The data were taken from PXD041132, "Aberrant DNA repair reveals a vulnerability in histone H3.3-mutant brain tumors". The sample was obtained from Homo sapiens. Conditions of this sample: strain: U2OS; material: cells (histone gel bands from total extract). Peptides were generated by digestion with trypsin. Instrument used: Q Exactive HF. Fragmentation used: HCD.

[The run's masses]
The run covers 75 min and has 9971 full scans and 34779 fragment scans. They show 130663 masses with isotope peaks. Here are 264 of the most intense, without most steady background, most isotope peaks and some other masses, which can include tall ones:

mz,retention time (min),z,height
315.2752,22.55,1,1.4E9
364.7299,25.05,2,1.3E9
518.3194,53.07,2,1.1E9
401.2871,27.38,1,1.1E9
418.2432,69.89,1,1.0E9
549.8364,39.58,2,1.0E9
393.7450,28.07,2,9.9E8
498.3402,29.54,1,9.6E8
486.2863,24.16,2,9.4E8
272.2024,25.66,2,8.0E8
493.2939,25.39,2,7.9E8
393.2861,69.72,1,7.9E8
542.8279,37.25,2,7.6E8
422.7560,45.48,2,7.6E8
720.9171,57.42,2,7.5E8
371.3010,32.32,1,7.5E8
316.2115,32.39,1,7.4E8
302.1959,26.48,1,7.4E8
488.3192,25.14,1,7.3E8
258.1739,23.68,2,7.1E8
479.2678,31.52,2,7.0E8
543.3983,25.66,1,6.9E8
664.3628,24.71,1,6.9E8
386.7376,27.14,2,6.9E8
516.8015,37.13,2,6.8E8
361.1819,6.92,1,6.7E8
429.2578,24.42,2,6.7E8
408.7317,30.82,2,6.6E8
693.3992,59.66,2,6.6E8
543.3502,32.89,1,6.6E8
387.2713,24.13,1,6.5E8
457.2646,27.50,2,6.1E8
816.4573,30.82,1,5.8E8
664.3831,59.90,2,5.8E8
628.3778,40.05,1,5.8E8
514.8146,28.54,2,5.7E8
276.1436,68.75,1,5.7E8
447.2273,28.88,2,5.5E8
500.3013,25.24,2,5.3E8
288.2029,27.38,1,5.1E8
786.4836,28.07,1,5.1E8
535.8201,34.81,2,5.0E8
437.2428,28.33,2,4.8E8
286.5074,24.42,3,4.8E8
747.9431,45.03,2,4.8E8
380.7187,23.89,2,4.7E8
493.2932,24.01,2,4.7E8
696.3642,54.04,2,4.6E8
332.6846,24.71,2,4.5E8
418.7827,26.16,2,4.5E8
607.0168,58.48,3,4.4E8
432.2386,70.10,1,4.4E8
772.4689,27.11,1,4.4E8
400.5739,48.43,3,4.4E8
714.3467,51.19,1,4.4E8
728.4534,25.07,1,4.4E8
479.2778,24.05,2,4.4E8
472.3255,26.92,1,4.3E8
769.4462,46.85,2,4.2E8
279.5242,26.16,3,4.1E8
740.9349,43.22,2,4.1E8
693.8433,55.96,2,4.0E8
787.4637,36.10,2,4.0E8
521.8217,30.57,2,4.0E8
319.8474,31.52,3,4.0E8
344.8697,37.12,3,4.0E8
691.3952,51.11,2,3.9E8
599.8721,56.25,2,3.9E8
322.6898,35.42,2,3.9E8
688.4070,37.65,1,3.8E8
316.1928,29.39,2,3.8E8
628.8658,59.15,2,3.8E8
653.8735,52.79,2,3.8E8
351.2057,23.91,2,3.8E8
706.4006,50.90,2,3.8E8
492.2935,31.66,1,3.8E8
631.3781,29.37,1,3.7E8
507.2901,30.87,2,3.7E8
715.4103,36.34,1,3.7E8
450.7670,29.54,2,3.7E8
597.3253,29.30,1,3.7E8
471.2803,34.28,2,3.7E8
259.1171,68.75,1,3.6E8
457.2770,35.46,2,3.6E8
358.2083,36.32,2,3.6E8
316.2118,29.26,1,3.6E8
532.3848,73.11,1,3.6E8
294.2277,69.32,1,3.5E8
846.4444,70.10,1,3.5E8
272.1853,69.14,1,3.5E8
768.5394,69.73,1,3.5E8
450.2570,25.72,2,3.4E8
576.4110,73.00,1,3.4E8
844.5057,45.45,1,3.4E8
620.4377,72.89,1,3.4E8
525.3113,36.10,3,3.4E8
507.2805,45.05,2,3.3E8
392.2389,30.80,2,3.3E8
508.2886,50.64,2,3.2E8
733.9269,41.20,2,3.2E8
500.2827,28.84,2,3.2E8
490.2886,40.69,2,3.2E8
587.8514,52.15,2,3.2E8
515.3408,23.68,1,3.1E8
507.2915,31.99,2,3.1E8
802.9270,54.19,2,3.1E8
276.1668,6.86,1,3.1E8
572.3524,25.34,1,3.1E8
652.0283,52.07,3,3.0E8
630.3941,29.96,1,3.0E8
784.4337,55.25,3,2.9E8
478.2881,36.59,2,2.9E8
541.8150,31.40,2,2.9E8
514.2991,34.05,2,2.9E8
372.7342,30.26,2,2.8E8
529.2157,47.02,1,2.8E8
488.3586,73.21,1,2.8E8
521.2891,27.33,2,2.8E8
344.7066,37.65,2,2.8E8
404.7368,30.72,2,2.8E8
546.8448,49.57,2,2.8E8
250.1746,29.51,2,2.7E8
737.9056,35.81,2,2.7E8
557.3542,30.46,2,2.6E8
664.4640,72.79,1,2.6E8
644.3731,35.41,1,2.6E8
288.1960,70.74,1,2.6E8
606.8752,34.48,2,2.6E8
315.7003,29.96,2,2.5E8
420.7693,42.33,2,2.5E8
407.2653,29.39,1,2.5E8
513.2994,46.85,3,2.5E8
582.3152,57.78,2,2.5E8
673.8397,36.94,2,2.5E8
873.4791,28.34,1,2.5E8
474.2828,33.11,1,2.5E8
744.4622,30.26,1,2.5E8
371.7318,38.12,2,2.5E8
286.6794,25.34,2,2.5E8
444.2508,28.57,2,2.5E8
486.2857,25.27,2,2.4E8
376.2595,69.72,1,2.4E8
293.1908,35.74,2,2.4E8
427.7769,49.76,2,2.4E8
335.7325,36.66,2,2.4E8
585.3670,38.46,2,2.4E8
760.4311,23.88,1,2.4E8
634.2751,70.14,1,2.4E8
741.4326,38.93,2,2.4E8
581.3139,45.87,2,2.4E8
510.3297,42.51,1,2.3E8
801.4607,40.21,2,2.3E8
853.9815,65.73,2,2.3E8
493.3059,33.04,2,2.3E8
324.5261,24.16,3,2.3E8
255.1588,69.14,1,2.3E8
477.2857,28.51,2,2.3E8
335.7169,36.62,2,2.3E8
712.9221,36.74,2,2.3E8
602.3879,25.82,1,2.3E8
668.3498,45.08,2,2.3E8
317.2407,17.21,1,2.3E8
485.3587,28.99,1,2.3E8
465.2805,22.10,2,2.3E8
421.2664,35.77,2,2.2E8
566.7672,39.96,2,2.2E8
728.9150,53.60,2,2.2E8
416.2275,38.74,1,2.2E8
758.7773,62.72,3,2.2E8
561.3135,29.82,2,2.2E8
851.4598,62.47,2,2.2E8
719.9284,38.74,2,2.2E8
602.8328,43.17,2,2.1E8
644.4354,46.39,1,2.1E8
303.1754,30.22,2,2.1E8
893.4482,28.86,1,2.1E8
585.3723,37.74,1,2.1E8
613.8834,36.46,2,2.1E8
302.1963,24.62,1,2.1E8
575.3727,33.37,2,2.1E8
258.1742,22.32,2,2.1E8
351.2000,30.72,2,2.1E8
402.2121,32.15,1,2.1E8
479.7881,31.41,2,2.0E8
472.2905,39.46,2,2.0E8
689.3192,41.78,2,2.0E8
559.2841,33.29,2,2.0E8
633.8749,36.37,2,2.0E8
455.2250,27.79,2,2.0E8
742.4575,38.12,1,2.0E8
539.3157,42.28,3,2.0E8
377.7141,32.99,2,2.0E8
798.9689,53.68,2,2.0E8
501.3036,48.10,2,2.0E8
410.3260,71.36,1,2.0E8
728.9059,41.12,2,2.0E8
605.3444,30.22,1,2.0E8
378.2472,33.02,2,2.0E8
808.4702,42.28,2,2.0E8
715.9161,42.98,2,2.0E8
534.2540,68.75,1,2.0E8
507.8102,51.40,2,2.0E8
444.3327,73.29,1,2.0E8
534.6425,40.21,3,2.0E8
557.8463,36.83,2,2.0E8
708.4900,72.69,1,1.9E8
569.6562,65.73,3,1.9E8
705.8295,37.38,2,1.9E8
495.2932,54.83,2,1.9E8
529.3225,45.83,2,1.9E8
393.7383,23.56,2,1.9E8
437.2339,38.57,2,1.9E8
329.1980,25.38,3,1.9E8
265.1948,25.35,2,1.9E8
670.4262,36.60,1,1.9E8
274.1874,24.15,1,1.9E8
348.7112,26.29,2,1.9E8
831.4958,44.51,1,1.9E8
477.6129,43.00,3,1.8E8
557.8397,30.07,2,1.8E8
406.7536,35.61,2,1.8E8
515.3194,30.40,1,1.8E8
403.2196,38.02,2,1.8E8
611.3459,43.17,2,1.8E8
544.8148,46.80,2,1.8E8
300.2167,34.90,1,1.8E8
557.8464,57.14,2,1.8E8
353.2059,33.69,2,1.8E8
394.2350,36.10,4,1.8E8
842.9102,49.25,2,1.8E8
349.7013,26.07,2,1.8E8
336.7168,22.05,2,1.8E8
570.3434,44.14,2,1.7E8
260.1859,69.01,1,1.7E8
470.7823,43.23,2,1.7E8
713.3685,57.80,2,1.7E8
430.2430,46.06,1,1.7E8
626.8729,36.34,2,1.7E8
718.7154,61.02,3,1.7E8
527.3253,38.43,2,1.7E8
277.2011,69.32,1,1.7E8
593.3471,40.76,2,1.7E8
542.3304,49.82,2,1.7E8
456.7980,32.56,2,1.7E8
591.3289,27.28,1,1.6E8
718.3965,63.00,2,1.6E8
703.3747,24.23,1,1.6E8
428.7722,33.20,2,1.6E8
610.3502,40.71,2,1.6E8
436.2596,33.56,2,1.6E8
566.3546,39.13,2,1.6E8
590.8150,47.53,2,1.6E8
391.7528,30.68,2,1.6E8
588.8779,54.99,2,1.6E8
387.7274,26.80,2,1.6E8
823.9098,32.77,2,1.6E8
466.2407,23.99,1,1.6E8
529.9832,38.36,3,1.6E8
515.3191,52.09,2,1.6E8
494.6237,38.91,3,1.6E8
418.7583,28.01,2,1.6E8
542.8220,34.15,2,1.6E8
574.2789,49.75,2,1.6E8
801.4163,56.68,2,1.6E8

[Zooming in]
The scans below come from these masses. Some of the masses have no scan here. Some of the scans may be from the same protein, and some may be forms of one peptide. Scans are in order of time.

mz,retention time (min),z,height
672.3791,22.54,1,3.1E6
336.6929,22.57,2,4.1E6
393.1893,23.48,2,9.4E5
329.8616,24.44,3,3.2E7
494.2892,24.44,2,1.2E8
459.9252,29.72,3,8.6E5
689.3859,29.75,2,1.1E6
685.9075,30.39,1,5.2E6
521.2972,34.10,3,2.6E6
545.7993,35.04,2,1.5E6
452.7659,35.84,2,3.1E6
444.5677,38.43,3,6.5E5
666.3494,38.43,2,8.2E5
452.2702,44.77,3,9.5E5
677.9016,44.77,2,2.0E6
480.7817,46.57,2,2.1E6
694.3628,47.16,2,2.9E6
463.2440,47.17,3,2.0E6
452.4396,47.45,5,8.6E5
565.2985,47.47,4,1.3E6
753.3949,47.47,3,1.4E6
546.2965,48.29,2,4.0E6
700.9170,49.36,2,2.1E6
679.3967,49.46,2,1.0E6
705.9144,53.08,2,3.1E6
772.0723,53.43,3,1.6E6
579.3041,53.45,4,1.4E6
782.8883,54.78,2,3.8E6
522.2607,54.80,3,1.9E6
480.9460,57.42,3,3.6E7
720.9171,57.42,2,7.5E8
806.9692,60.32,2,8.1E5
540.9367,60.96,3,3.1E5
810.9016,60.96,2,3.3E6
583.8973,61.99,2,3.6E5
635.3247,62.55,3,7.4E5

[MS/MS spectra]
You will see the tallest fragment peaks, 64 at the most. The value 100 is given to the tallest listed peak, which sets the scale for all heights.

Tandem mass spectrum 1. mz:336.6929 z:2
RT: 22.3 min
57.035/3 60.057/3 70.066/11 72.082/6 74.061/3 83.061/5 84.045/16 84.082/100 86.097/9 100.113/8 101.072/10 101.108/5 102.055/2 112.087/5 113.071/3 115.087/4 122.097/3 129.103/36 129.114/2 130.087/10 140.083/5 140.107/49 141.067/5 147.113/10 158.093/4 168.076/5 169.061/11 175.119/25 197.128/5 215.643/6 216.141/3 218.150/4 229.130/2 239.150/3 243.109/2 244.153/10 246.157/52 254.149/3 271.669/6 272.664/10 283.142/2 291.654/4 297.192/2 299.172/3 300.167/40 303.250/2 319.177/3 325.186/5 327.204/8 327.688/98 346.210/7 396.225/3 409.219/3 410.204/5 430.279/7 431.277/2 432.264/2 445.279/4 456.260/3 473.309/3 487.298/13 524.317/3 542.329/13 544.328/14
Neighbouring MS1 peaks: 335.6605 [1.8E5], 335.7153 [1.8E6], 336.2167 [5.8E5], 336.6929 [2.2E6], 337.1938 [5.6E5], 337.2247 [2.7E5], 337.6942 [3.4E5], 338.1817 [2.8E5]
Sequence: QGGIAAR
Estimated probability: 0.90
From: Glutamate receptor-interacting protein 1 (GRIP1, Q9Y3R0)
Annotation:
mz,ion
84.045,immonium Q-NH3
86.097,immonium L/I
101.072,a1
112.087,immonium R-NH3
129.114,immonium R
158.093,a2
168.076,b2-H2O
169.061,b2-NH3
175.119,y1
215.643,y4++
229.130,y2-NH3
243.109,b3
244.153,y5++
246.157,y2
272.664,y6++
299.172,internal GGIA
300.167,y3-NH3
327.688,precursor-H2O++
409.219,b5-H2O
410.204,b5-NH3
430.279,y4
487.298,y5
544.328,y6

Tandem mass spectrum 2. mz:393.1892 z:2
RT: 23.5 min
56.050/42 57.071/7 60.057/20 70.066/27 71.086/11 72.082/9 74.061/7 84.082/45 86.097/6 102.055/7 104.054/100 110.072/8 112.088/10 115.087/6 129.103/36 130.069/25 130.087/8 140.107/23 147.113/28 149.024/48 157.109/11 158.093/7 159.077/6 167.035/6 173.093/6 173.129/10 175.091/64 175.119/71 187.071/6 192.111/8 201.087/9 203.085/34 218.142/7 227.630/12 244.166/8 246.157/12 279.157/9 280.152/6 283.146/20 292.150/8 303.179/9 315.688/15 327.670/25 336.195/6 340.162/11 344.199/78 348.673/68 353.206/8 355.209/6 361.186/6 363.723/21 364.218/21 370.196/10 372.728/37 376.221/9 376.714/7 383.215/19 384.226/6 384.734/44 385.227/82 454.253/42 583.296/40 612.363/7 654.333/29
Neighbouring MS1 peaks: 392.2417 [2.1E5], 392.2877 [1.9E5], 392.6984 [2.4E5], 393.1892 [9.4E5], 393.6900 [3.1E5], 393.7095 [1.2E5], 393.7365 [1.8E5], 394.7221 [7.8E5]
Sequence: MAEAHAR
Estimated probability: 0.99
From: DNA replication licensing factor MCM2 (MCM2, P49736)
Annotation:
mz,ion
102.055,immonium E
104.054,immonium M
110.072,immonium H
112.088,immonium R-NH3
157.109,y1-H2O
158.093,y1-NH3
175.091,a2
175.119,y1
203.085,b2
227.630,y4++
246.157,y2
283.146,y5-H2O++
292.150,y5++
327.670,y6++
383.215,y3
454.253,y4
583.296,y5
654.333,y6

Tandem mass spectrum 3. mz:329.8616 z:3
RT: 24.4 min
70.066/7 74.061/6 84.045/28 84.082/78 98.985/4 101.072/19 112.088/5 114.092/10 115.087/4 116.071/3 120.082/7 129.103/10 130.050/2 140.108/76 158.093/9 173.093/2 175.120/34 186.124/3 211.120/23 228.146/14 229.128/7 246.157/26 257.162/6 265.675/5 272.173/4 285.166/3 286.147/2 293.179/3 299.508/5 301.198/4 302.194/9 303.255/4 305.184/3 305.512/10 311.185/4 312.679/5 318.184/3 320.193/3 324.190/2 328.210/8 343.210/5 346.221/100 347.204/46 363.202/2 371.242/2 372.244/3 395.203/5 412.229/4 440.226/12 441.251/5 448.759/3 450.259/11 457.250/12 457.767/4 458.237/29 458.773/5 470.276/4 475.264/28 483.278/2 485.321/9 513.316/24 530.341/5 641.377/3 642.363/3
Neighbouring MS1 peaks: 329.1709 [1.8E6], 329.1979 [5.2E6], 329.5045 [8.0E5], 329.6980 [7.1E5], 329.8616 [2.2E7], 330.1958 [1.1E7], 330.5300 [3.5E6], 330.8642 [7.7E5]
Sequence: ARTK[+56.0262]QTAR
Estimated probability: 0.90
From: Histone H3.3 (H3-3A, P84243) (or a close relative)
Annotation:
mz,ion
74.061,immonium T
84.045,immonium Q-NH3
101.072,immonium Q
112.088,immonium R-NH3
158.093,y1-NH3
175.120,y1
211.120,b2-NH3
228.146,b2
229.128,y2-NH3
246.157,y2
257.162,b4++
301.198,a3
311.185,b3-H2O
312.679,b5-NH3++
324.190,precursor-NH3+++
347.204,y3
363.202,b6-NH3++
450.259,y7-NH3++
457.250,y4-H2O
458.237,y4-NH3
458.773,y7++
475.264,y4
485.321,a4
513.316,b4
641.377,b5
642.363,y5-NH3

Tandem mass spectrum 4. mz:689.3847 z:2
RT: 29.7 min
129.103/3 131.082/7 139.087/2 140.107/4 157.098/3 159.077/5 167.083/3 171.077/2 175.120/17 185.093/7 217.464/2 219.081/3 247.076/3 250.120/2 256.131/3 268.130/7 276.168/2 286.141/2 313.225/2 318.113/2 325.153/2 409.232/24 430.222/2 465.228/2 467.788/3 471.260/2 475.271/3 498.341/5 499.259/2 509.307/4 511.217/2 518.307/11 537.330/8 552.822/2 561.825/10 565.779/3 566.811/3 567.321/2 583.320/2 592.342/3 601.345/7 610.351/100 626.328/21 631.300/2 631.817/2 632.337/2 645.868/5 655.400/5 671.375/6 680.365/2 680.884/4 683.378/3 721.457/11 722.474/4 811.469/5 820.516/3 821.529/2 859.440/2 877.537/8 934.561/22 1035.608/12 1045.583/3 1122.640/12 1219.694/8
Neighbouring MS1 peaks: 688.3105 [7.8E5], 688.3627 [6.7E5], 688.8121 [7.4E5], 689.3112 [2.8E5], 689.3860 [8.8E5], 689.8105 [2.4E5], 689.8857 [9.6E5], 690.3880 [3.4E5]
Sequence: SAPSTGGVK[+56.0262]KPHR
Estimated probability: 0.85
From: Histone H3.3 (H3-3A, P84243)
Annotation:
mz,ion
129.103,internal GV-CO
131.082,a2
157.098,internal GV
159.077,b2
167.083,internal PS-H2O
175.120,y1
185.093,internal PS
256.131,b3
268.130,internal PST-H2O
286.141,internal PST
313.225,internal K[+56.0262]K
325.153,b4-H2O
409.232,y3
467.788,y8++
509.307,y9-H2O++
518.307,y9++
537.330,y4
552.822,y10-H2O++
561.825,y10++
601.345,y11-H2O++
610.351,y11++
645.868,y12++
721.457,y5
820.516,y6
877.537,y7
934.561,y8
1035.608,y9
1122.640,y10
1219.694,y11

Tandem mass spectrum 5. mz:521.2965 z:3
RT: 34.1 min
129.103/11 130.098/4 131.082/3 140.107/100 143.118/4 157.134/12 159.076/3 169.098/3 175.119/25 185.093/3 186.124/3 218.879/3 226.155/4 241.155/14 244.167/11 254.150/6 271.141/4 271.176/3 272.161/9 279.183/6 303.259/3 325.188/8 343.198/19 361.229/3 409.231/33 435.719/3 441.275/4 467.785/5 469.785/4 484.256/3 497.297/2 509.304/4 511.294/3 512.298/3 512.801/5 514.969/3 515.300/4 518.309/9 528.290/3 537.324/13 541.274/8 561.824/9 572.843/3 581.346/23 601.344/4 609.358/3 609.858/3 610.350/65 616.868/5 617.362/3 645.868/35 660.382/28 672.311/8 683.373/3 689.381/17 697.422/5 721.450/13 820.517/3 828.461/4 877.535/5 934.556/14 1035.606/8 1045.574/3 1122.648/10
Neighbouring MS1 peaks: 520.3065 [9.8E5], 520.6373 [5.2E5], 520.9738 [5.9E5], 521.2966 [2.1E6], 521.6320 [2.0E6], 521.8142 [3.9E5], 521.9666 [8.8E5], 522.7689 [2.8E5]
Against scan 4, this peptide measures about 184.11 Da heavier. Shared peaks include scan 4's y8, y8++, y9, y9++, y10, y10++, y11++ and y12++. Moved by the same mass: scan 4's b2 to 343.198 (b3 here).
Sequence: K[+56.0262]SAPSTGGVK[+56.0262]KPHR
Estimated probability: 0.75
Next best: [+56.0262]-KSAPSTGGVK[+56.0262]KPHR (prob. 0.15)
These differ only in where the modification sits.
From: Histone H3.3 (H3-3A, P84243)
Annotation (first sequence):
mz,ion
131.082,internal SA-CO
157.134,a1
159.076,internal SA
169.098,internal AP
175.119,y1
185.093,internal PS
226.155,internal KP
244.167,a2
254.150,b2-H2O
272.161,b2
325.188,b3-H2O
343.198,b3
361.229,y5++
409.231,y3
467.785,y8++
509.304,y9-H2O++
515.300,precursor-H2O+++
518.309,y9++
537.324,y4
561.824,y10++
601.344,y11-H2O++
610.350,y11++
645.868,y12++
689.381,y13++
721.450,y5
820.517,y6
877.535,y7
934.556,y8
1035.606,y9
1122.648,y10

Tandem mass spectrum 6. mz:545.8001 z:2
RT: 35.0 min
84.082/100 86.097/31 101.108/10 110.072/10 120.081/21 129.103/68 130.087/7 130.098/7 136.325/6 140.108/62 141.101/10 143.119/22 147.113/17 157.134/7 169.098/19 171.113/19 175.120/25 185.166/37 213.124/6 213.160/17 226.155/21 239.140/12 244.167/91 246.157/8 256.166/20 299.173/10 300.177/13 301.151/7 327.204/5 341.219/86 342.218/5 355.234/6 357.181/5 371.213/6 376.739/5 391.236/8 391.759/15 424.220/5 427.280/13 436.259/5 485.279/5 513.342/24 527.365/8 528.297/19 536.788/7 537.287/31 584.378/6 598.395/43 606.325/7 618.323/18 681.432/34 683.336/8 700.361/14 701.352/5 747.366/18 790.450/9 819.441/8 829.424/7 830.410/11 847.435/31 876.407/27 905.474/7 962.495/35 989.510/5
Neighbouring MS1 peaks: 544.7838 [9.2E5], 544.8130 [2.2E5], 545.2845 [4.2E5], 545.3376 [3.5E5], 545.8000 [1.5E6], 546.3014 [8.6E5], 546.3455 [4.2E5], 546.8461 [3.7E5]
Sequence: KGDK[+56.0262]TNFPK
Estimated probability: 0.90
From: Peptidyl-prolyl cis-trans isomerase FKBP3 (FKBP3, Q00688)
Annotation:
mz,ion
84.082,immonium K-NH3
101.108,a1
120.081,immonium F
129.103,y1-H2O
130.087,y1-NH3
147.113,y1
169.098,b2-NH3
226.155,y2-H2O
244.167,y2
301.151,b3
357.181,internal GDK[+56.0262]
391.236,y3
424.220,b7++
485.279,b4
536.788,precursor-H2O++
537.287,precursor-NH3++
606.325,y5
683.336,b6-NH3
700.361,b6
790.450,y6
819.441,a7
829.424,b7-H2O
830.410,b7-NH3
847.435,b7
905.474,y7
962.495,y8

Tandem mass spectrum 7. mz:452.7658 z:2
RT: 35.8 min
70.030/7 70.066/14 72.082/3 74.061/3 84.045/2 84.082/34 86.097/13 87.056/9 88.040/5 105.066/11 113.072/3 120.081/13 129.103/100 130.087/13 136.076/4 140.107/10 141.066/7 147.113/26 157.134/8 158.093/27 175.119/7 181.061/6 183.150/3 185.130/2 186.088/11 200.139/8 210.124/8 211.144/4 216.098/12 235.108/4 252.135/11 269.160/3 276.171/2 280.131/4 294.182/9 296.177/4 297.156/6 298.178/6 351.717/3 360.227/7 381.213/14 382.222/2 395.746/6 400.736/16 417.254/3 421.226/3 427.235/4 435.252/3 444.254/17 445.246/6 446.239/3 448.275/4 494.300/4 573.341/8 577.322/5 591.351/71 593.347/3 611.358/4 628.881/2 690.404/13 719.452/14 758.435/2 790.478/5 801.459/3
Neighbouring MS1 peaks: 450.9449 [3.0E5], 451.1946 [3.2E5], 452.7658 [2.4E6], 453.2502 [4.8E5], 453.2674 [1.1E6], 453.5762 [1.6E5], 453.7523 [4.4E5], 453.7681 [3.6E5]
Sequence: NAKPLSFK
Estimated probability: 0.99
From: Peptidyl-prolyl cis-trans isomerase FKBP3 (FKBP3, Q00688)
Annotation:
mz,ion
70.066,immonium P
84.082,immonium K-NH3
86.097,immonium L/I
87.056,a1
120.081,immonium F
129.103,y1-H2O
130.087,y1-NH3
147.113,y1
158.093,a2
183.150,internal PL-CO
186.088,b2
200.139,internal AK
211.144,internal PL
235.108,internal SF
276.171,y2-H2O
294.182,y2
296.177,y5++
297.156,b3-NH3
298.178,internal PLS
351.717,y6-NH3++
360.227,y6++
381.213,y3
395.746,y7++
444.254,precursor-NH3++
445.246,internal PLSF
494.300,y4
573.341,y5-H2O
591.351,y5
593.347,b6-H2O
611.358,b6
719.452,y6
790.478,y7

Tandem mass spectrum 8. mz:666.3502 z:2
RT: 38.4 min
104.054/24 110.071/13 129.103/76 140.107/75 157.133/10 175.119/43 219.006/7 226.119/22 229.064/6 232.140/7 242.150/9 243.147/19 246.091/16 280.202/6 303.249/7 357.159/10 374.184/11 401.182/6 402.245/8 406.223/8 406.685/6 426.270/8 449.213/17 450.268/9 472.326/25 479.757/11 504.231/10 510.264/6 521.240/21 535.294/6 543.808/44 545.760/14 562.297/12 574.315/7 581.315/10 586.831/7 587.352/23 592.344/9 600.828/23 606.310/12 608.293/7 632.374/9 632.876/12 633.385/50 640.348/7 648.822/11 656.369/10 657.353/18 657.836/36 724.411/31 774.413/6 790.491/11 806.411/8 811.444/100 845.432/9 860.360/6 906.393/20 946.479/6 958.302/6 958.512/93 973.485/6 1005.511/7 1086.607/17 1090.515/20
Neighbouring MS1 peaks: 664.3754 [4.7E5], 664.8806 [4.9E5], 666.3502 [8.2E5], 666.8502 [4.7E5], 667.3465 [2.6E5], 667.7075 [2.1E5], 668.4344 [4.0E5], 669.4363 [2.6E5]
Sequence: MNKFSHDLK[+56.0262]R
Estimated probability: 0.90
From: DNA replication licensing factor MCM2 (MCM2, P49736)
Annotation:
mz,ion
104.054,immonium M
110.071,immonium H
175.119,y1
229.064,b2-NH3
243.147,internal NK
246.091,b2
357.159,b3-NH3
374.184,b3
406.223,y6++
472.326,y3
479.757,y7++
504.231,b4-NH3
535.294,y8-NH3++
543.808,y8++
587.352,y4
600.828,y9++
608.293,b5
657.836,precursor-NH3++
724.411,y5
811.444,y6
958.512,y7
1086.607,y8

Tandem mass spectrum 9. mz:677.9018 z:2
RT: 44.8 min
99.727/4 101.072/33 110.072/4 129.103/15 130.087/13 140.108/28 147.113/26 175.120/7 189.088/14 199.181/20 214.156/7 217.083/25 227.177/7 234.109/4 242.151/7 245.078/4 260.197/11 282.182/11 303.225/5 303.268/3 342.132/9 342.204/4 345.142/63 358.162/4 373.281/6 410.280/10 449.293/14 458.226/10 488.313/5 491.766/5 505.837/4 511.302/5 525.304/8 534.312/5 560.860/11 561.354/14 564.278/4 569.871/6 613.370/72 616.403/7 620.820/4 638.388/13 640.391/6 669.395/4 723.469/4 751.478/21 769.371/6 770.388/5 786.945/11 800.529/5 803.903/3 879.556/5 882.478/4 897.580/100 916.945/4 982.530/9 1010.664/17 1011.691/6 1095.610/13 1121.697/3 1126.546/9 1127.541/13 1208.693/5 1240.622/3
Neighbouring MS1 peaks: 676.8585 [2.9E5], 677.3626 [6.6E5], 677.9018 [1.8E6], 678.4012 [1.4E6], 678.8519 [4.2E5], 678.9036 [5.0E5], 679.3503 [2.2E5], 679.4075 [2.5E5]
Sequence: SEQLPK[+56.0262]KDIIK
Estimated probability: 0.85
From: Peptidyl-prolyl cis-trans isomerase FKBP3 (FKBP3, Q00688)
Annotation:
mz,ion
101.072,immonium Q
129.103,y1-H2O
130.087,y1-NH3
147.113,y1
189.088,a2
199.181,internal II-CO
214.156,internal QL-CO
217.083,b2
227.177,internal II
242.151,internal QL
260.197,y2
282.182,internal PK[+56.0262]
342.204,internal DII
345.142,b3
373.281,y3
410.280,internal PK[+56.0262]K
449.293,y7++
458.226,b4
488.313,y4
491.766,b8++
505.837,y8++
525.304,internal PK[+56.0262]KD
560.860,y9-H2O++
561.354,y9-NH3++
569.871,y9++
616.403,y5
638.388,internal PK[+56.0262]KDI
669.395,precursor-NH3++
751.478,internal PK[+56.0262]KDII
800.529,y6
897.580,y7
982.530,b8
1010.664,y8
1095.610,b9
1121.697,y9-NH3
1208.693,b10

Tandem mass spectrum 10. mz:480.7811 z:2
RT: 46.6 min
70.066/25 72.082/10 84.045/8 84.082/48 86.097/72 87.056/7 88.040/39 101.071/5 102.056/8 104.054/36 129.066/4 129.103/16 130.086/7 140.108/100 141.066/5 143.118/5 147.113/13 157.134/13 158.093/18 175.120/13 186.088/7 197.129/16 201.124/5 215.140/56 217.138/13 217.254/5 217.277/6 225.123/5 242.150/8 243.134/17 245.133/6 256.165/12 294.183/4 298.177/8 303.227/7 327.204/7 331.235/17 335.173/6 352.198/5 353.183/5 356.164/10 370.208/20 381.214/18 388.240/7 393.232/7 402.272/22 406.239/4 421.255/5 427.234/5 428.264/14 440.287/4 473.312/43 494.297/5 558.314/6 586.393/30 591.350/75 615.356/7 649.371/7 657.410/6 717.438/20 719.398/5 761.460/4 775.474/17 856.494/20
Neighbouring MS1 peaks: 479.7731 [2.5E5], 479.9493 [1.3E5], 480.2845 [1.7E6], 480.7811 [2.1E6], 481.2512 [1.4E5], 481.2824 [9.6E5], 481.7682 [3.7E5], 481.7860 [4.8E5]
Relative to scan 7, the neutral mass is about 56.03 Da heavier. Recurring here: scan 7's b2, y1, y2, y3, y4 and y5. Shifted by that mass, divided by the ion's charge: that scan's y6 to 775.474, y6++ to 388.240.
Sequence: NAK[+56.0262]PLSFK
Estimated probability: 0.90
From: Peptidyl-prolyl cis-trans isomerase FKBP3 (FKBP3, Q00688)
Annotation:
mz,ion
70.066,immonium P
84.082,immonium K-NH3
86.097,immonium L/I
87.056,a1
129.103,y1-H2O
130.086,y1-NH3
147.113,y1
158.093,a2
186.088,b2
294.183,y2
298.177,internal PLS
352.198,b3-H2O
353.183,b3-NH3
370.208,b3
381.214,y3
388.240,y6++
494.297,y4
591.350,y5
649.371,b6-H2O
775.474,y6

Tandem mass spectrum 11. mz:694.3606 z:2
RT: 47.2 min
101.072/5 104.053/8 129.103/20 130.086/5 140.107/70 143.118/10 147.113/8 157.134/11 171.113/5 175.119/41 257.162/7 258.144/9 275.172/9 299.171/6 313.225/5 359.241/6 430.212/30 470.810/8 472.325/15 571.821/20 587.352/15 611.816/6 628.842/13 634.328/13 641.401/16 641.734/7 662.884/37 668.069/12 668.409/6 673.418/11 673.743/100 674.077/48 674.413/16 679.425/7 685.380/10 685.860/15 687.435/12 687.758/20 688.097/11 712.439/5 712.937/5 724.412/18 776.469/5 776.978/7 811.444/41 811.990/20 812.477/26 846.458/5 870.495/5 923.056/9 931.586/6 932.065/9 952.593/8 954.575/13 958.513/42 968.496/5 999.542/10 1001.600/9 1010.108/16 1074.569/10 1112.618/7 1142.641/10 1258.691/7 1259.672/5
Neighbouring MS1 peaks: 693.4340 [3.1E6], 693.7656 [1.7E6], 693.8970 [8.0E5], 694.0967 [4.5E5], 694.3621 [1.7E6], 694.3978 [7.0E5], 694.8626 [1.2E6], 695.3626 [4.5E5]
Relative to scan 8, this peptide measures about 56.02 Da heavier. Shared peaks include that scan's y1, y3, y4, y5, y6 and y7. Moved by the same mass, divided by the ion's charge: that scan's b3 to 430.212, y8 to 1142.641, y8++ to 571.821, y9++ to 628.842.
Sequence: MNK[+56.0262]FSHDLK[+56.0262]R
Estimated probability: 0.90
From: DNA replication licensing factor MCM2 (MCM2, P49736)
Annotation:
mz,ion
104.053,immonium M
175.119,y1
359.241,y2
430.212,b3
472.325,y3
571.821,y8++
587.352,y4
628.842,y9++
724.412,y5
811.444,y6
958.513,y7
1142.641,y8

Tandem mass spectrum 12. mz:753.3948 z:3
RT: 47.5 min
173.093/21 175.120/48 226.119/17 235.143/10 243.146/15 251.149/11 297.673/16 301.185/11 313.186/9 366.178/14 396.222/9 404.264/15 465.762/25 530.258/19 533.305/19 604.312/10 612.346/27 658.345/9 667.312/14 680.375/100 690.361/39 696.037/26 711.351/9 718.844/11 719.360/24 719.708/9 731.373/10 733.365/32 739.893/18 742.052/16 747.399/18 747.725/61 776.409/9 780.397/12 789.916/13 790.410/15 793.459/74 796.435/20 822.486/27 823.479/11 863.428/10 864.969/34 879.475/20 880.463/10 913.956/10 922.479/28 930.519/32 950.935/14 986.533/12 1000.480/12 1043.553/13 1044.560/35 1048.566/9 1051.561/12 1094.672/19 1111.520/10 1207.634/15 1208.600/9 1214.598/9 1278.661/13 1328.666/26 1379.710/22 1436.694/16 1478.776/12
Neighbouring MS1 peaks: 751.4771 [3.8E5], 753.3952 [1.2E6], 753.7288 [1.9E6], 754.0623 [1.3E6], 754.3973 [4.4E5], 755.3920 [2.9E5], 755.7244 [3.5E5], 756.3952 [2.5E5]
Sequence: TANKDHLVTAYNHLFETKR
Estimated probability: 0.99
From: Peptidyl-prolyl cis-trans isomerase FKBP3 (FKBP3, Q00688)
Annotation:
mz,ion
173.093,b2
175.120,y1
243.146,internal NK
251.149,internal HL
366.178,internal DHL
404.264,y3
465.762,y7++
530.258,b5
533.305,y4
604.312,y9++
667.312,b6
680.375,y5
690.361,y11++
696.037,y17+++
731.373,y12-NH3++
733.365,b13++
739.893,y12++
747.399,precursor-H2O+++
747.725,precursor-NH3+++
780.397,b7
789.916,b14++
793.459,y6
796.435,y13++
864.969,y14++
879.475,b8
913.956,y15-NH3++
922.479,y15++
930.519,y7
986.533,y16++
1043.553,y17++
1044.560,y8
1051.561,b10
1207.634,y9
1278.661,y10
1328.666,b12
1379.710,y11
1478.776,y12

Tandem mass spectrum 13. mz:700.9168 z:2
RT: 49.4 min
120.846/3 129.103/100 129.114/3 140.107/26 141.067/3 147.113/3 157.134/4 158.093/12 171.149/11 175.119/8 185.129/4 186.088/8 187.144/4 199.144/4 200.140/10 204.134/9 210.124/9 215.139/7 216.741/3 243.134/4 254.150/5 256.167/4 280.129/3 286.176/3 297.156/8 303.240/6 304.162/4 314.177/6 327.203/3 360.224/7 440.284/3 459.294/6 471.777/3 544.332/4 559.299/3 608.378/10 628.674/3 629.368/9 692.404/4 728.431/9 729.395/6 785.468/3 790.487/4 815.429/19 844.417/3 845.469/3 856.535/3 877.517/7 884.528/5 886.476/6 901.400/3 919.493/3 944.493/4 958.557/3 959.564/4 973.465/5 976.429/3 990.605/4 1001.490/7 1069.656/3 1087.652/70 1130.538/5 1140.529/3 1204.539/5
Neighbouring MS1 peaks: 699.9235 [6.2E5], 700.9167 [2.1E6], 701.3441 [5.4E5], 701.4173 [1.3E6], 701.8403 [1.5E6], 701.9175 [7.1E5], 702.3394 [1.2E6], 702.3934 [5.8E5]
Compared with scan 10, this peptide measures about 440.27 Da heavier. Shared peaks include scan 10's b2 and y1. Shifted by that mass, divided by the ion's charge: scan 10's y6++ to 608.378 (y11++ here).
Sequence: NAKPLSFK[+56.0262]VGVGK
Estimated probability: 0.80
From: Peptidyl-prolyl cis-trans isomerase FKBP3 (FKBP3, Q00688), if the peptide is right
Annotation:
mz,ion
129.103,y1-H2O
147.113,y1
158.093,a2
186.088,b2
204.134,y2
256.167,internal VGV
286.176,y3-NH3
297.156,b3-NH3
314.177,b3
360.224,y4
459.294,y5
471.777,b8++
544.332,y10++
608.378,y11++
629.368,internal PLSFK[+56.0262]
692.404,precursor-NH3++
728.431,internal PLSFK[+56.0262]V
790.487,y7
877.517,y8
990.605,y9
1069.656,y10-H2O
1087.652,y10

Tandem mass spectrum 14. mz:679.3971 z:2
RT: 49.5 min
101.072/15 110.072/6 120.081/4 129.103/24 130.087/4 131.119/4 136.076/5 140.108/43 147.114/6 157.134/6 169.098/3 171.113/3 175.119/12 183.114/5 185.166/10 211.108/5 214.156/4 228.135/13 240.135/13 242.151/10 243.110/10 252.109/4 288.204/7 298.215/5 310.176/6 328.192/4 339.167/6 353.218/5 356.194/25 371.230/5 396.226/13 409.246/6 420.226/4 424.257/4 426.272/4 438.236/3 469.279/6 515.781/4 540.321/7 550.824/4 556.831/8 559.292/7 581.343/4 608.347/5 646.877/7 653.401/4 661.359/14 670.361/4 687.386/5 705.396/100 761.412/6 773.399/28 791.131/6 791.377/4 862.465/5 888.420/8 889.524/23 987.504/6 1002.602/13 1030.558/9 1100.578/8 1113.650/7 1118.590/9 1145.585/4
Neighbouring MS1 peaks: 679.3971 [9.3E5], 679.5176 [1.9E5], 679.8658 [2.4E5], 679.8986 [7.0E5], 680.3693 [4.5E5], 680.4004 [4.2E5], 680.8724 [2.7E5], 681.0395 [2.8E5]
Sequence: LNQLK[+56.0262]PGLQYK
Estimated probability: 0.90
From: Interleukin enhancer-binding factor 3 (ILF3, Q12906)
Annotation:
mz,ion
101.072,immonium Q
129.103,y1-H2O
130.087,y1-NH3
136.076,immonium Y
147.114,y1
211.108,b2-NH3
228.135,b2
310.176,y2
339.167,b3-NH3
356.194,b3
396.226,internal PGLQ
420.226,y3-H2O
426.272,internal QLK[+56.0262]
438.236,y3
469.279,b4
559.292,internal PGLQY
608.347,y5
653.401,b5
705.396,y6
889.524,y7
1002.602,y8

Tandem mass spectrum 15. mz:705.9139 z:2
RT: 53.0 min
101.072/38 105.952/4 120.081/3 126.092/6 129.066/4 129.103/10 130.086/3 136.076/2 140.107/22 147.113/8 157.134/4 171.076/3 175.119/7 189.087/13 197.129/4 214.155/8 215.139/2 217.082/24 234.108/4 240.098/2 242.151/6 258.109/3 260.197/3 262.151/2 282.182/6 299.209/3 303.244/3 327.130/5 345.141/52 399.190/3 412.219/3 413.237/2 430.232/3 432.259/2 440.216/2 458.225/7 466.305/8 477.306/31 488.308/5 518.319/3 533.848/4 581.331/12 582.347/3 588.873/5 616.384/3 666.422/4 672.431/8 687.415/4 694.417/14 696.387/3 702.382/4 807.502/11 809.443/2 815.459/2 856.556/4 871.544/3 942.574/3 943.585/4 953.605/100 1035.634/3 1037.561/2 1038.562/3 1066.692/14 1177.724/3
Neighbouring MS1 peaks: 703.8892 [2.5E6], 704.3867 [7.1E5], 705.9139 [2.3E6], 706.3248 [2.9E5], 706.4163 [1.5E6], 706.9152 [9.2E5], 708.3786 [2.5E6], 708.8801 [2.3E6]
Compared with scan 9, the neutral mass is about 56.02 Da heavier. Recurring here: that scan's b2, b3, b4, y1, y2 and y4. Moved by the same mass, divided by the ion's charge: that scan's y5 to 672.431, y6 to 856.556, y7 to 953.605, y7++ to 477.306, y8 to 1066.692.
Sequence: SEQLPK[+56.0262]K[+56.0262]DIIK
Estimated probability: 0.90
From: Peptidyl-prolyl cis-trans isomerase FKBP3 (FKBP3, Q00688)
Annotation:
mz,ion
101.072,immonium Q
129.103,y1-H2O
130.086,y1-NH3
147.113,y1
189.087,a2
214.155,internal QL-CO
217.082,b2
240.098,internal EQ-H2O
242.151,internal QL
258.109,internal EQ
260.197,y2
282.182,internal PK[+56.0262]
327.130,b3-H2O
345.141,b3
413.237,internal K[+56.0262]DI
430.232,a4
440.216,b4-H2O
458.225,b4
466.305,internal PK[+56.0262]K[+56.0262]
477.306,y7++
488.308,y4
533.848,y8++
581.331,internal PK[+56.0262]K[+56.0262]D
588.873,y9-H2O++
672.431,y5
694.417,internal PK[+56.0262]K[+56.0262]DI
807.502,internal PK[+56.0262]K[+56.0262]DII
856.556,y6
953.605,y7
1066.692,y8
1177.724,y9-NH3

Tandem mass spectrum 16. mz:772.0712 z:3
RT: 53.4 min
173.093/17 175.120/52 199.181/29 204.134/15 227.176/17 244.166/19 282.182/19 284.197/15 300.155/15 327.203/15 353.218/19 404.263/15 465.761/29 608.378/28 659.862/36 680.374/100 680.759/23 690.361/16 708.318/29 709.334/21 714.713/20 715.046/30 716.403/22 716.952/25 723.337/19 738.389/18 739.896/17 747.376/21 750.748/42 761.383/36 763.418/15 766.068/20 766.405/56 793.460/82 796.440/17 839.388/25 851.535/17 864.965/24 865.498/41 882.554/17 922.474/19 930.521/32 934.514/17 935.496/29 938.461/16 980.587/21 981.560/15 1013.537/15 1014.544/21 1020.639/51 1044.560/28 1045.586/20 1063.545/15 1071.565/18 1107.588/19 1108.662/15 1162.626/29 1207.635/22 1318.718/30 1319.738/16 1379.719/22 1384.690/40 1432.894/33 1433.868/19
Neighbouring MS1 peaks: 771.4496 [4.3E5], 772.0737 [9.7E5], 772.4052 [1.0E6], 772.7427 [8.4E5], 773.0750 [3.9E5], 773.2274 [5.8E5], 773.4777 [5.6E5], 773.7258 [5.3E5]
Relative to scan 12, the neutral mass is about 56.03 Da heavier. The peaks in common include that scan's y8, y9, y11, y11++, y12++, y13++, y14++ and y15++. Shifted by that mass, divided by the ion's charge: scan 12's b6 to 723.337, b8 to 935.496, b10 to 1107.588, b12 to 1384.690, b13++ to 761.383.
Sequence: TANK[+56.0262]DHLVTAYNHLFETKR
Estimated probability: 0.90
From: Peptidyl-prolyl cis-trans isomerase FKBP3 (FKBP3, Q00688)
Annotation:
mz,ion
173.093,b2
175.120,y1
300.155,internal K[+56.0262]D
404.263,y3
465.761,y7++
680.374,y5
690.361,y11++
714.713,y17+++
715.046,y17+++ 13C
723.337,b6
738.389,y18+++
739.896,y12++
761.383,b13++
766.068,precursor-H2O+++
766.405,precursor-NH3+++
793.460,y6
796.440,y13++
864.965,y14++
922.474,y15++
930.521,y7
935.496,b8
1014.544,y16++
1044.560,y8
1071.565,y17++
1107.588,b10
1207.635,y9
1379.719,y11
1384.690,b12

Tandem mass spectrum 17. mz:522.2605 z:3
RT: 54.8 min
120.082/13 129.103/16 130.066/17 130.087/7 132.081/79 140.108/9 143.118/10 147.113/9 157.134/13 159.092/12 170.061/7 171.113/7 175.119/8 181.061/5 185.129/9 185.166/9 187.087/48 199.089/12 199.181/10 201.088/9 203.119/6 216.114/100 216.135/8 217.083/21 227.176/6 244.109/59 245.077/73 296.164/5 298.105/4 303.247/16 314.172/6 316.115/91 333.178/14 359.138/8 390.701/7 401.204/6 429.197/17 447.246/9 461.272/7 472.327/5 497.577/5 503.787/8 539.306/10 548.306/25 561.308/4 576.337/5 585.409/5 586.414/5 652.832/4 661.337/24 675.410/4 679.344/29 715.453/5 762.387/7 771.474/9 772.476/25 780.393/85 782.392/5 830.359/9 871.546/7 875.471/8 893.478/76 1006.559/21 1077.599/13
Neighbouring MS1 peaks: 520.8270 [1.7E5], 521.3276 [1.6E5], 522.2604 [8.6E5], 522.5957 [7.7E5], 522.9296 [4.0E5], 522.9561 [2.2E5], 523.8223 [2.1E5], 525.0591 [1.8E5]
Sequence: GWDEALLTMSKGEK
Estimated probability: 0.99
From: Peptidyl-prolyl cis-trans isomerase FKBP3 (FKBP3, Q00688)
Annotation:
mz,ion
129.103,y1-H2O
130.066,y2-NH3++
130.087,y1-NH3
147.113,y1
157.134,internal AL-CO
159.092,immonium W
185.129,internal AL
199.181,internal LL-CO
201.088,internal EA
216.114,a2
216.135,internal SK
217.083,internal DE-CO
227.176,internal LL
244.109,b2
245.077,internal DE
298.105,internal DEA-H2O
314.172,internal EAL
316.115,internal DEA
333.178,y3
359.138,b3
390.701,y7++
429.197,internal DEAL
447.246,y8++
461.272,y4
503.787,y9++
539.306,y10++
548.306,y5
652.832,y12-NH3++
661.337,y12++
679.344,y6
762.387,y7-H2O
780.393,y7
875.471,y8-H2O
893.478,y8
1006.559,y9
1077.599,y10

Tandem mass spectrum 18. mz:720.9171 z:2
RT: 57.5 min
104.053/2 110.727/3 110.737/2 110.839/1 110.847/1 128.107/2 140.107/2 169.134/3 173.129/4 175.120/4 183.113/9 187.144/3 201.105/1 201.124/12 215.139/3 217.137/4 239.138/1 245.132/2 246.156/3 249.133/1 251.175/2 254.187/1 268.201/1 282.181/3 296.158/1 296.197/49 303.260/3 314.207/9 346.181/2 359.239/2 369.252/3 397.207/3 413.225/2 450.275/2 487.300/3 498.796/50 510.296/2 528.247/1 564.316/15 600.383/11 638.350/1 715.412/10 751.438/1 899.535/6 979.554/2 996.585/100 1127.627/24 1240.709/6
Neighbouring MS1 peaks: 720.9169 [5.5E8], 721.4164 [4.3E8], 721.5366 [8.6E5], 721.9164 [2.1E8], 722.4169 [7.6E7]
Sequence: VTIMPK[+56.0262]DIQLAR
Estimated probability: 0.90
From: Histone H3.3 (H3-3A, P84243) (or a close relative)
Annotation:
mz,ion
104.053,immonium M
173.129,a2
175.120,y1
183.113,b2-H2O
187.144,internal TI-CO
201.124,b2
215.139,internal TI
217.137,internal IM-CO
245.132,internal IM
246.156,y2
254.187,internal PK[+56.0262]-CO
282.181,internal PK[+56.0262]
296.197,b3-H2O
314.207,b3
346.181,internal TIM
359.239,y3
397.207,internal PK[+56.0262]D
413.225,internal MPK[+56.0262]
450.275,y7++
487.300,y4
498.796,y8++
510.296,internal PK[+56.0262]DI
528.247,internal MPK[+56.0262]D
564.316,y9++
600.383,y5
638.350,internal PK[+56.0262]DIQ
715.412,y6
751.438,internal PK[+56.0262]DIQL
899.535,y7
979.554,y8-NH3
996.585,y8
1127.627,y9
1240.709,y10

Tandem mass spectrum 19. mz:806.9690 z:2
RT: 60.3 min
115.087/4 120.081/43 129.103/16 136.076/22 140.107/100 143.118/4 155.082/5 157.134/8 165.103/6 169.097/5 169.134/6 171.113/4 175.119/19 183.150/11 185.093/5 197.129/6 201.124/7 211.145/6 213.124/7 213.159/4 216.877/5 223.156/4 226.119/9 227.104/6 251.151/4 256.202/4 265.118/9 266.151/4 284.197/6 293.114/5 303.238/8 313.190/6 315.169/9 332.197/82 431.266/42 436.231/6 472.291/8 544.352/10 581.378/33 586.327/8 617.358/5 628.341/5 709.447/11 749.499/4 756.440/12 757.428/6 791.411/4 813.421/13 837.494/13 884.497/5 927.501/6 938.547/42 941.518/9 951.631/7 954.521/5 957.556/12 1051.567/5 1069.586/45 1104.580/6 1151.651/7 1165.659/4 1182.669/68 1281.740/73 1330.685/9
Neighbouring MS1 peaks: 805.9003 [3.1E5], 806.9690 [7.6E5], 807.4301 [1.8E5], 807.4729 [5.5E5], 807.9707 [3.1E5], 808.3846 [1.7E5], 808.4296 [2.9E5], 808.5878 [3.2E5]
Sequence: FK[+56.0262]VLMTQQPRPVL
Estimated probability: 0.90
From: H/ACA ribonucleoprotein complex subunit 3 (NOP10, Q9NPE3)
Annotation:
mz,ion
120.081,immonium F
169.134,internal PV-CO
197.129,internal PV
213.159,y2-H2O
226.119,internal QP
256.202,internal K[+56.0262]V-CO
284.197,internal K[+56.0262]V
315.169,b2-NH3
332.197,b2
431.266,b3
544.352,b4
581.378,y5
837.494,y7
938.547,y8
1051.567,y9-H2O
1069.586,y9
1182.669,y10
1281.740,y11

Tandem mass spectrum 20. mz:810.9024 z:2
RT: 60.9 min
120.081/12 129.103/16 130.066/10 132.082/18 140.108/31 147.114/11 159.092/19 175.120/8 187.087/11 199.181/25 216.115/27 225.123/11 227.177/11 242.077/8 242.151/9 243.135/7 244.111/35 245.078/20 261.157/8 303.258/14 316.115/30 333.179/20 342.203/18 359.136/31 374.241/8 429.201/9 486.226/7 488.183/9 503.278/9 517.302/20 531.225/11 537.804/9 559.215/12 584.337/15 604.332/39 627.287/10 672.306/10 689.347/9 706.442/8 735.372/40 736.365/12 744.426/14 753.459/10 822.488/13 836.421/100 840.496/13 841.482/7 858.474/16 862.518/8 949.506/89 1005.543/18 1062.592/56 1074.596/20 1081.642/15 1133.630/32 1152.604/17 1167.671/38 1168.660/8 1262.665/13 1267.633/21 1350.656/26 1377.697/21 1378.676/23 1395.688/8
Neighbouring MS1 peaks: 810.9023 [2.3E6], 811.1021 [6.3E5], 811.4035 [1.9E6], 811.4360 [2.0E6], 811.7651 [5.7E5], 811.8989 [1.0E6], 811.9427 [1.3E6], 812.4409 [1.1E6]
Relative to scan 17, the neutral mass is about 56.03 Da heavier. The peaks in common include that scan's b2, b3, y1 and y3. Shifted by that mass: scan 17's y4 to 517.302, y5 to 604.332, y6 to 735.372, y7 to 836.421, y8 to 949.506.
Sequence: GWDEALLTMSK[+56.0262]GEK
Estimated probability: 0.90
From: Peptidyl-prolyl cis-trans isomerase FKBP3 (FKBP3, Q00688)
Annotation:
mz,ion
129.103,y1-H2O
147.114,y1
159.092,immonium W
199.181,internal LL-CO
216.115,a2
227.177,internal LL
242.151,internal K[+56.0262]G
244.111,b2
245.078,internal DE
316.115,internal DEA
333.179,y3
359.136,b3
429.201,internal DEAL
488.183,b4
517.302,y4
531.225,a5
559.215,b5
604.332,y5
672.306,b6
689.347,y12++
735.372,y6
836.421,y7
949.506,y8
1062.592,y9
1133.630,y10
1262.665,y11
1377.697,y12

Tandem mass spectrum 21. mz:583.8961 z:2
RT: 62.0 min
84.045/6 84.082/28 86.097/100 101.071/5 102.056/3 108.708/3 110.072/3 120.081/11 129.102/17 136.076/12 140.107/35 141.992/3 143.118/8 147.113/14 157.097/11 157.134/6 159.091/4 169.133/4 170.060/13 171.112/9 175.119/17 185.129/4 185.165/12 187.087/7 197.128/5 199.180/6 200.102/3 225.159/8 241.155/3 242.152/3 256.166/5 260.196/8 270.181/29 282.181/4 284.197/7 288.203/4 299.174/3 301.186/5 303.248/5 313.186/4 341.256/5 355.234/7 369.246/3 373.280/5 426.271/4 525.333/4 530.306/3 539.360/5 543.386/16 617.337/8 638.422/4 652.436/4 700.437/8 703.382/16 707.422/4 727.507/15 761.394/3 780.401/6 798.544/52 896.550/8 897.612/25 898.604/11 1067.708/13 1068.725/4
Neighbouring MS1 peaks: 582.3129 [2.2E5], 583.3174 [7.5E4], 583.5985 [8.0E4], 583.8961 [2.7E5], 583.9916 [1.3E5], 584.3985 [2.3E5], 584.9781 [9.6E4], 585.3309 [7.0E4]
Sequence: VGLVAK[+56.0262]GLLLK
Estimated probability: 0.90
From: Interleukin enhancer-binding factor 3 (ILF3, Q12906)
Annotation:
mz,ion
84.082,immonium K-NH3
86.097,immonium L/I
129.102,a2
143.118,internal GL-CO
147.113,y1
157.097,b2
171.112,internal GL
242.152,internal K[+56.0262]G
256.166,internal AK[+56.0262]
260.196,y2
270.181,b3
284.197,internal LVA
313.186,internal AK[+56.0262]G
341.256,a4
355.234,internal VAK[+56.0262]
369.246,b4
373.280,y3
426.271,internal AK[+56.0262]GL
543.386,y5
727.507,y6
798.544,y7
897.612,y8
1067.708,y10

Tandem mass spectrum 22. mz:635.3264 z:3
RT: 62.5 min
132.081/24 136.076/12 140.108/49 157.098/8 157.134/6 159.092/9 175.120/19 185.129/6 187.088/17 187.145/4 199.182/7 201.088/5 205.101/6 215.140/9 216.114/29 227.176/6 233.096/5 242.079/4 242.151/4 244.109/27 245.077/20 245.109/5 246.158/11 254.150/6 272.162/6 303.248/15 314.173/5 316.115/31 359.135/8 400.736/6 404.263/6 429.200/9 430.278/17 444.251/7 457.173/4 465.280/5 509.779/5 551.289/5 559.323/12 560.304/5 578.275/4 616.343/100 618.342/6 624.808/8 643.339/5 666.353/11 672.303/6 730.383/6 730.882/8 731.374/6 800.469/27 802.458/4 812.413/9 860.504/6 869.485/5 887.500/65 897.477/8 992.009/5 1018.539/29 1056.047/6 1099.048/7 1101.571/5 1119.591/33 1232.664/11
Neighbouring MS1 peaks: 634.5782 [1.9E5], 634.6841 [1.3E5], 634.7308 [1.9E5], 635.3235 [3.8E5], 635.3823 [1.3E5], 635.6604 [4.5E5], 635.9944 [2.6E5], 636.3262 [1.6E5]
Relative to scan 20, the neutral mass is about 283.17 Da heavier. Recurring here: scan 20's b2, b3 and b6. Moved by the same mass: scan 20's y1 to 430.278 (y3 here), y3 to 616.343 (y5 here), y4 to 800.469 (y6 here), y5 to 887.500 (y7 here), y6 to 1018.539 (y8 here).
Sequence: GWDEALLTMSK[+56.0262]GEK[+56.0262]AR
Estimated probability: 0.90
From: Peptidyl-prolyl cis-trans isomerase FKBP3 (FKBP3, Q00688)
Annotation:
mz,ion
157.134,internal AL-CO
159.092,immonium W
175.120,y1
185.129,internal AL
187.145,internal LT-CO
199.182,internal LL-CO
201.088,internal EA
205.101,internal TM-CO
215.140,internal LT
216.114,a2
227.176,internal LL
233.096,internal TM
242.151,internal K[+56.0262]G
244.109,b2
245.077,internal DE
246.158,y2
254.150,internal SK[+56.0262]-H2O
272.162,internal SK[+56.0262]
314.173,internal EK[+56.0262]
316.115,internal DEA
359.135,b3
400.736,y6++
429.200,internal DEAL
430.278,y3
444.251,y7++
509.779,y8++
551.289,y9-H2O++
559.323,y4
560.304,y9++
616.343,y5
672.303,b6
800.469,y6
869.485,y7-H2O
887.500,y7
1018.539,y8
1101.571,y9-H2O
1119.591,y9
1232.664,y10

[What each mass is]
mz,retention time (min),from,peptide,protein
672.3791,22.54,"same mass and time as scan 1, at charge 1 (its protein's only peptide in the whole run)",QGGIAAR,GRIP1 (rests on one peptide)
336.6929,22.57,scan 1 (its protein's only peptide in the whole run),QGGIAAR,GRIP1 (rests on one peptide)
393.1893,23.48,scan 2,MAEAHAR,MCM2
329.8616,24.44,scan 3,ARTK[+56.0262]QTAR,H3-3A (or a close relative)
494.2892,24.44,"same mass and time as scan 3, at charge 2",ARTK[+56.0262]QTAR,H3-3A (or a close relative)
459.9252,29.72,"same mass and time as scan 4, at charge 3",SAPSTGGVK[+56.0262]KPHR,H3-3A
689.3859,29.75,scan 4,SAPSTGGVK[+56.0262]KPHR,H3-3A
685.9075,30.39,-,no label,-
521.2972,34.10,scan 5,K[+56.0262]SAPSTGGVK[+56.0262]KPHR (site uncertain),H3-3A
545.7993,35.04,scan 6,KGDK[+56.0262]TNFPK,FKBP3
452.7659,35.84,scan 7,NAKPLSFK,FKBP3
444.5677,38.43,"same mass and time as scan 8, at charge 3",MNKFSHDLK[+56.0262]R,MCM2
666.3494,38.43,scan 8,MNKFSHDLK[+56.0262]R,MCM2
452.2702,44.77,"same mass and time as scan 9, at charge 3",SEQLPK[+56.0262]KDIIK,FKBP3
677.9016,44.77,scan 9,SEQLPK[+56.0262]KDIIK,FKBP3
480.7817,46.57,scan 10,NAK[+56.0262]PLSFK,FKBP3
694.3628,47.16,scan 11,MNK[+56.0262]FSHDLK[+56.0262]R,MCM2
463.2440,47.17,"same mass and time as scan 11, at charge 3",MNK[+56.0262]FSHDLK[+56.0262]R,MCM2
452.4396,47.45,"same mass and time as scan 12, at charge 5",TANKDHLVTAYNHLFETKR,FKBP3
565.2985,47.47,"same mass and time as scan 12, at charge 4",TANKDHLVTAYNHLFETKR,FKBP3
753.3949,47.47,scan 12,TANKDHLVTAYNHLFETKR,FKBP3
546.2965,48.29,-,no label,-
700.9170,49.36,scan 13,NAKPLSFK[+56.0262]VGVGK (uncertain),"FKBP3, if the peptide is right"
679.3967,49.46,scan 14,LNQLK[+56.0262]PGLQYK,ILF3
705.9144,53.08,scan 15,SEQLPK[+56.0262]K[+56.0262]DIIK,FKBP3
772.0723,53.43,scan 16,TANK[+56.0262]DHLVTAYNHLFETKR,FKBP3
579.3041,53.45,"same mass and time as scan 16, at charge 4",TANK[+56.0262]DHLVTAYNHLFETKR,FKBP3
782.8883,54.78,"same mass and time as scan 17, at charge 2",GWDEALLTMSKGEK,FKBP3
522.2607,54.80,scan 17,GWDEALLTMSKGEK,FKBP3
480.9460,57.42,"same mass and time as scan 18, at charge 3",VTIMPK[+56.0262]DIQLAR,H3-3A (or a close relative)
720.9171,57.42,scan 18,VTIMPK[+56.0262]DIQLAR,H3-3A (or a close relative)
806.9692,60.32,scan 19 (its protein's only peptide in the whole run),FK[+56.0262]VLMTQQPRPVL,NOP10 (rests on one peptide)
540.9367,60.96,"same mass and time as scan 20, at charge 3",GWDEALLTMSK[+56.0262]GEK,FKBP3
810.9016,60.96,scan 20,GWDEALLTMSK[+56.0262]GEK,FKBP3
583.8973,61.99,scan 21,VGLVAK[+56.0262]GLLLK,ILF3
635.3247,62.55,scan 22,GWDEALLTMSK[+56.0262]GEK[+56.0262]AR,FKBP3

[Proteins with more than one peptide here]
- Scans 2, 8 and 11: 2 peptides of DNA replication licensing factor MCM2 (MCM2, P49736). These scans cover residues 773-779 and 888-897 of its 904 residues.
- Scans 3, 4, 5 and 18: 4 peptides of Histone H3.3 (H3-3A, P84243). These scans cover residues 2-9, 28-41 and 118-129 of its 136 residues. 2 of the peptides could also come from a close relative.
- Scans 6, 7, 9, 10, 12, 15, 16, 17, 20 and 22: 6 peptides of Peptidyl-prolyl cis-trans isomerase FKBP3 (FKBP3, Q00688). These scans cover residues 17-27, 53-71, 118-126, 158-165 and 174-189 of its 224 residues. Scan 13 may belong here too.
- Scans 14 and 21: 2 peptides of Interleukin enhancer-binding factor 3 (ILF3, Q12906). These scans cover residues 95-105 and 409-419 of its 894 residues.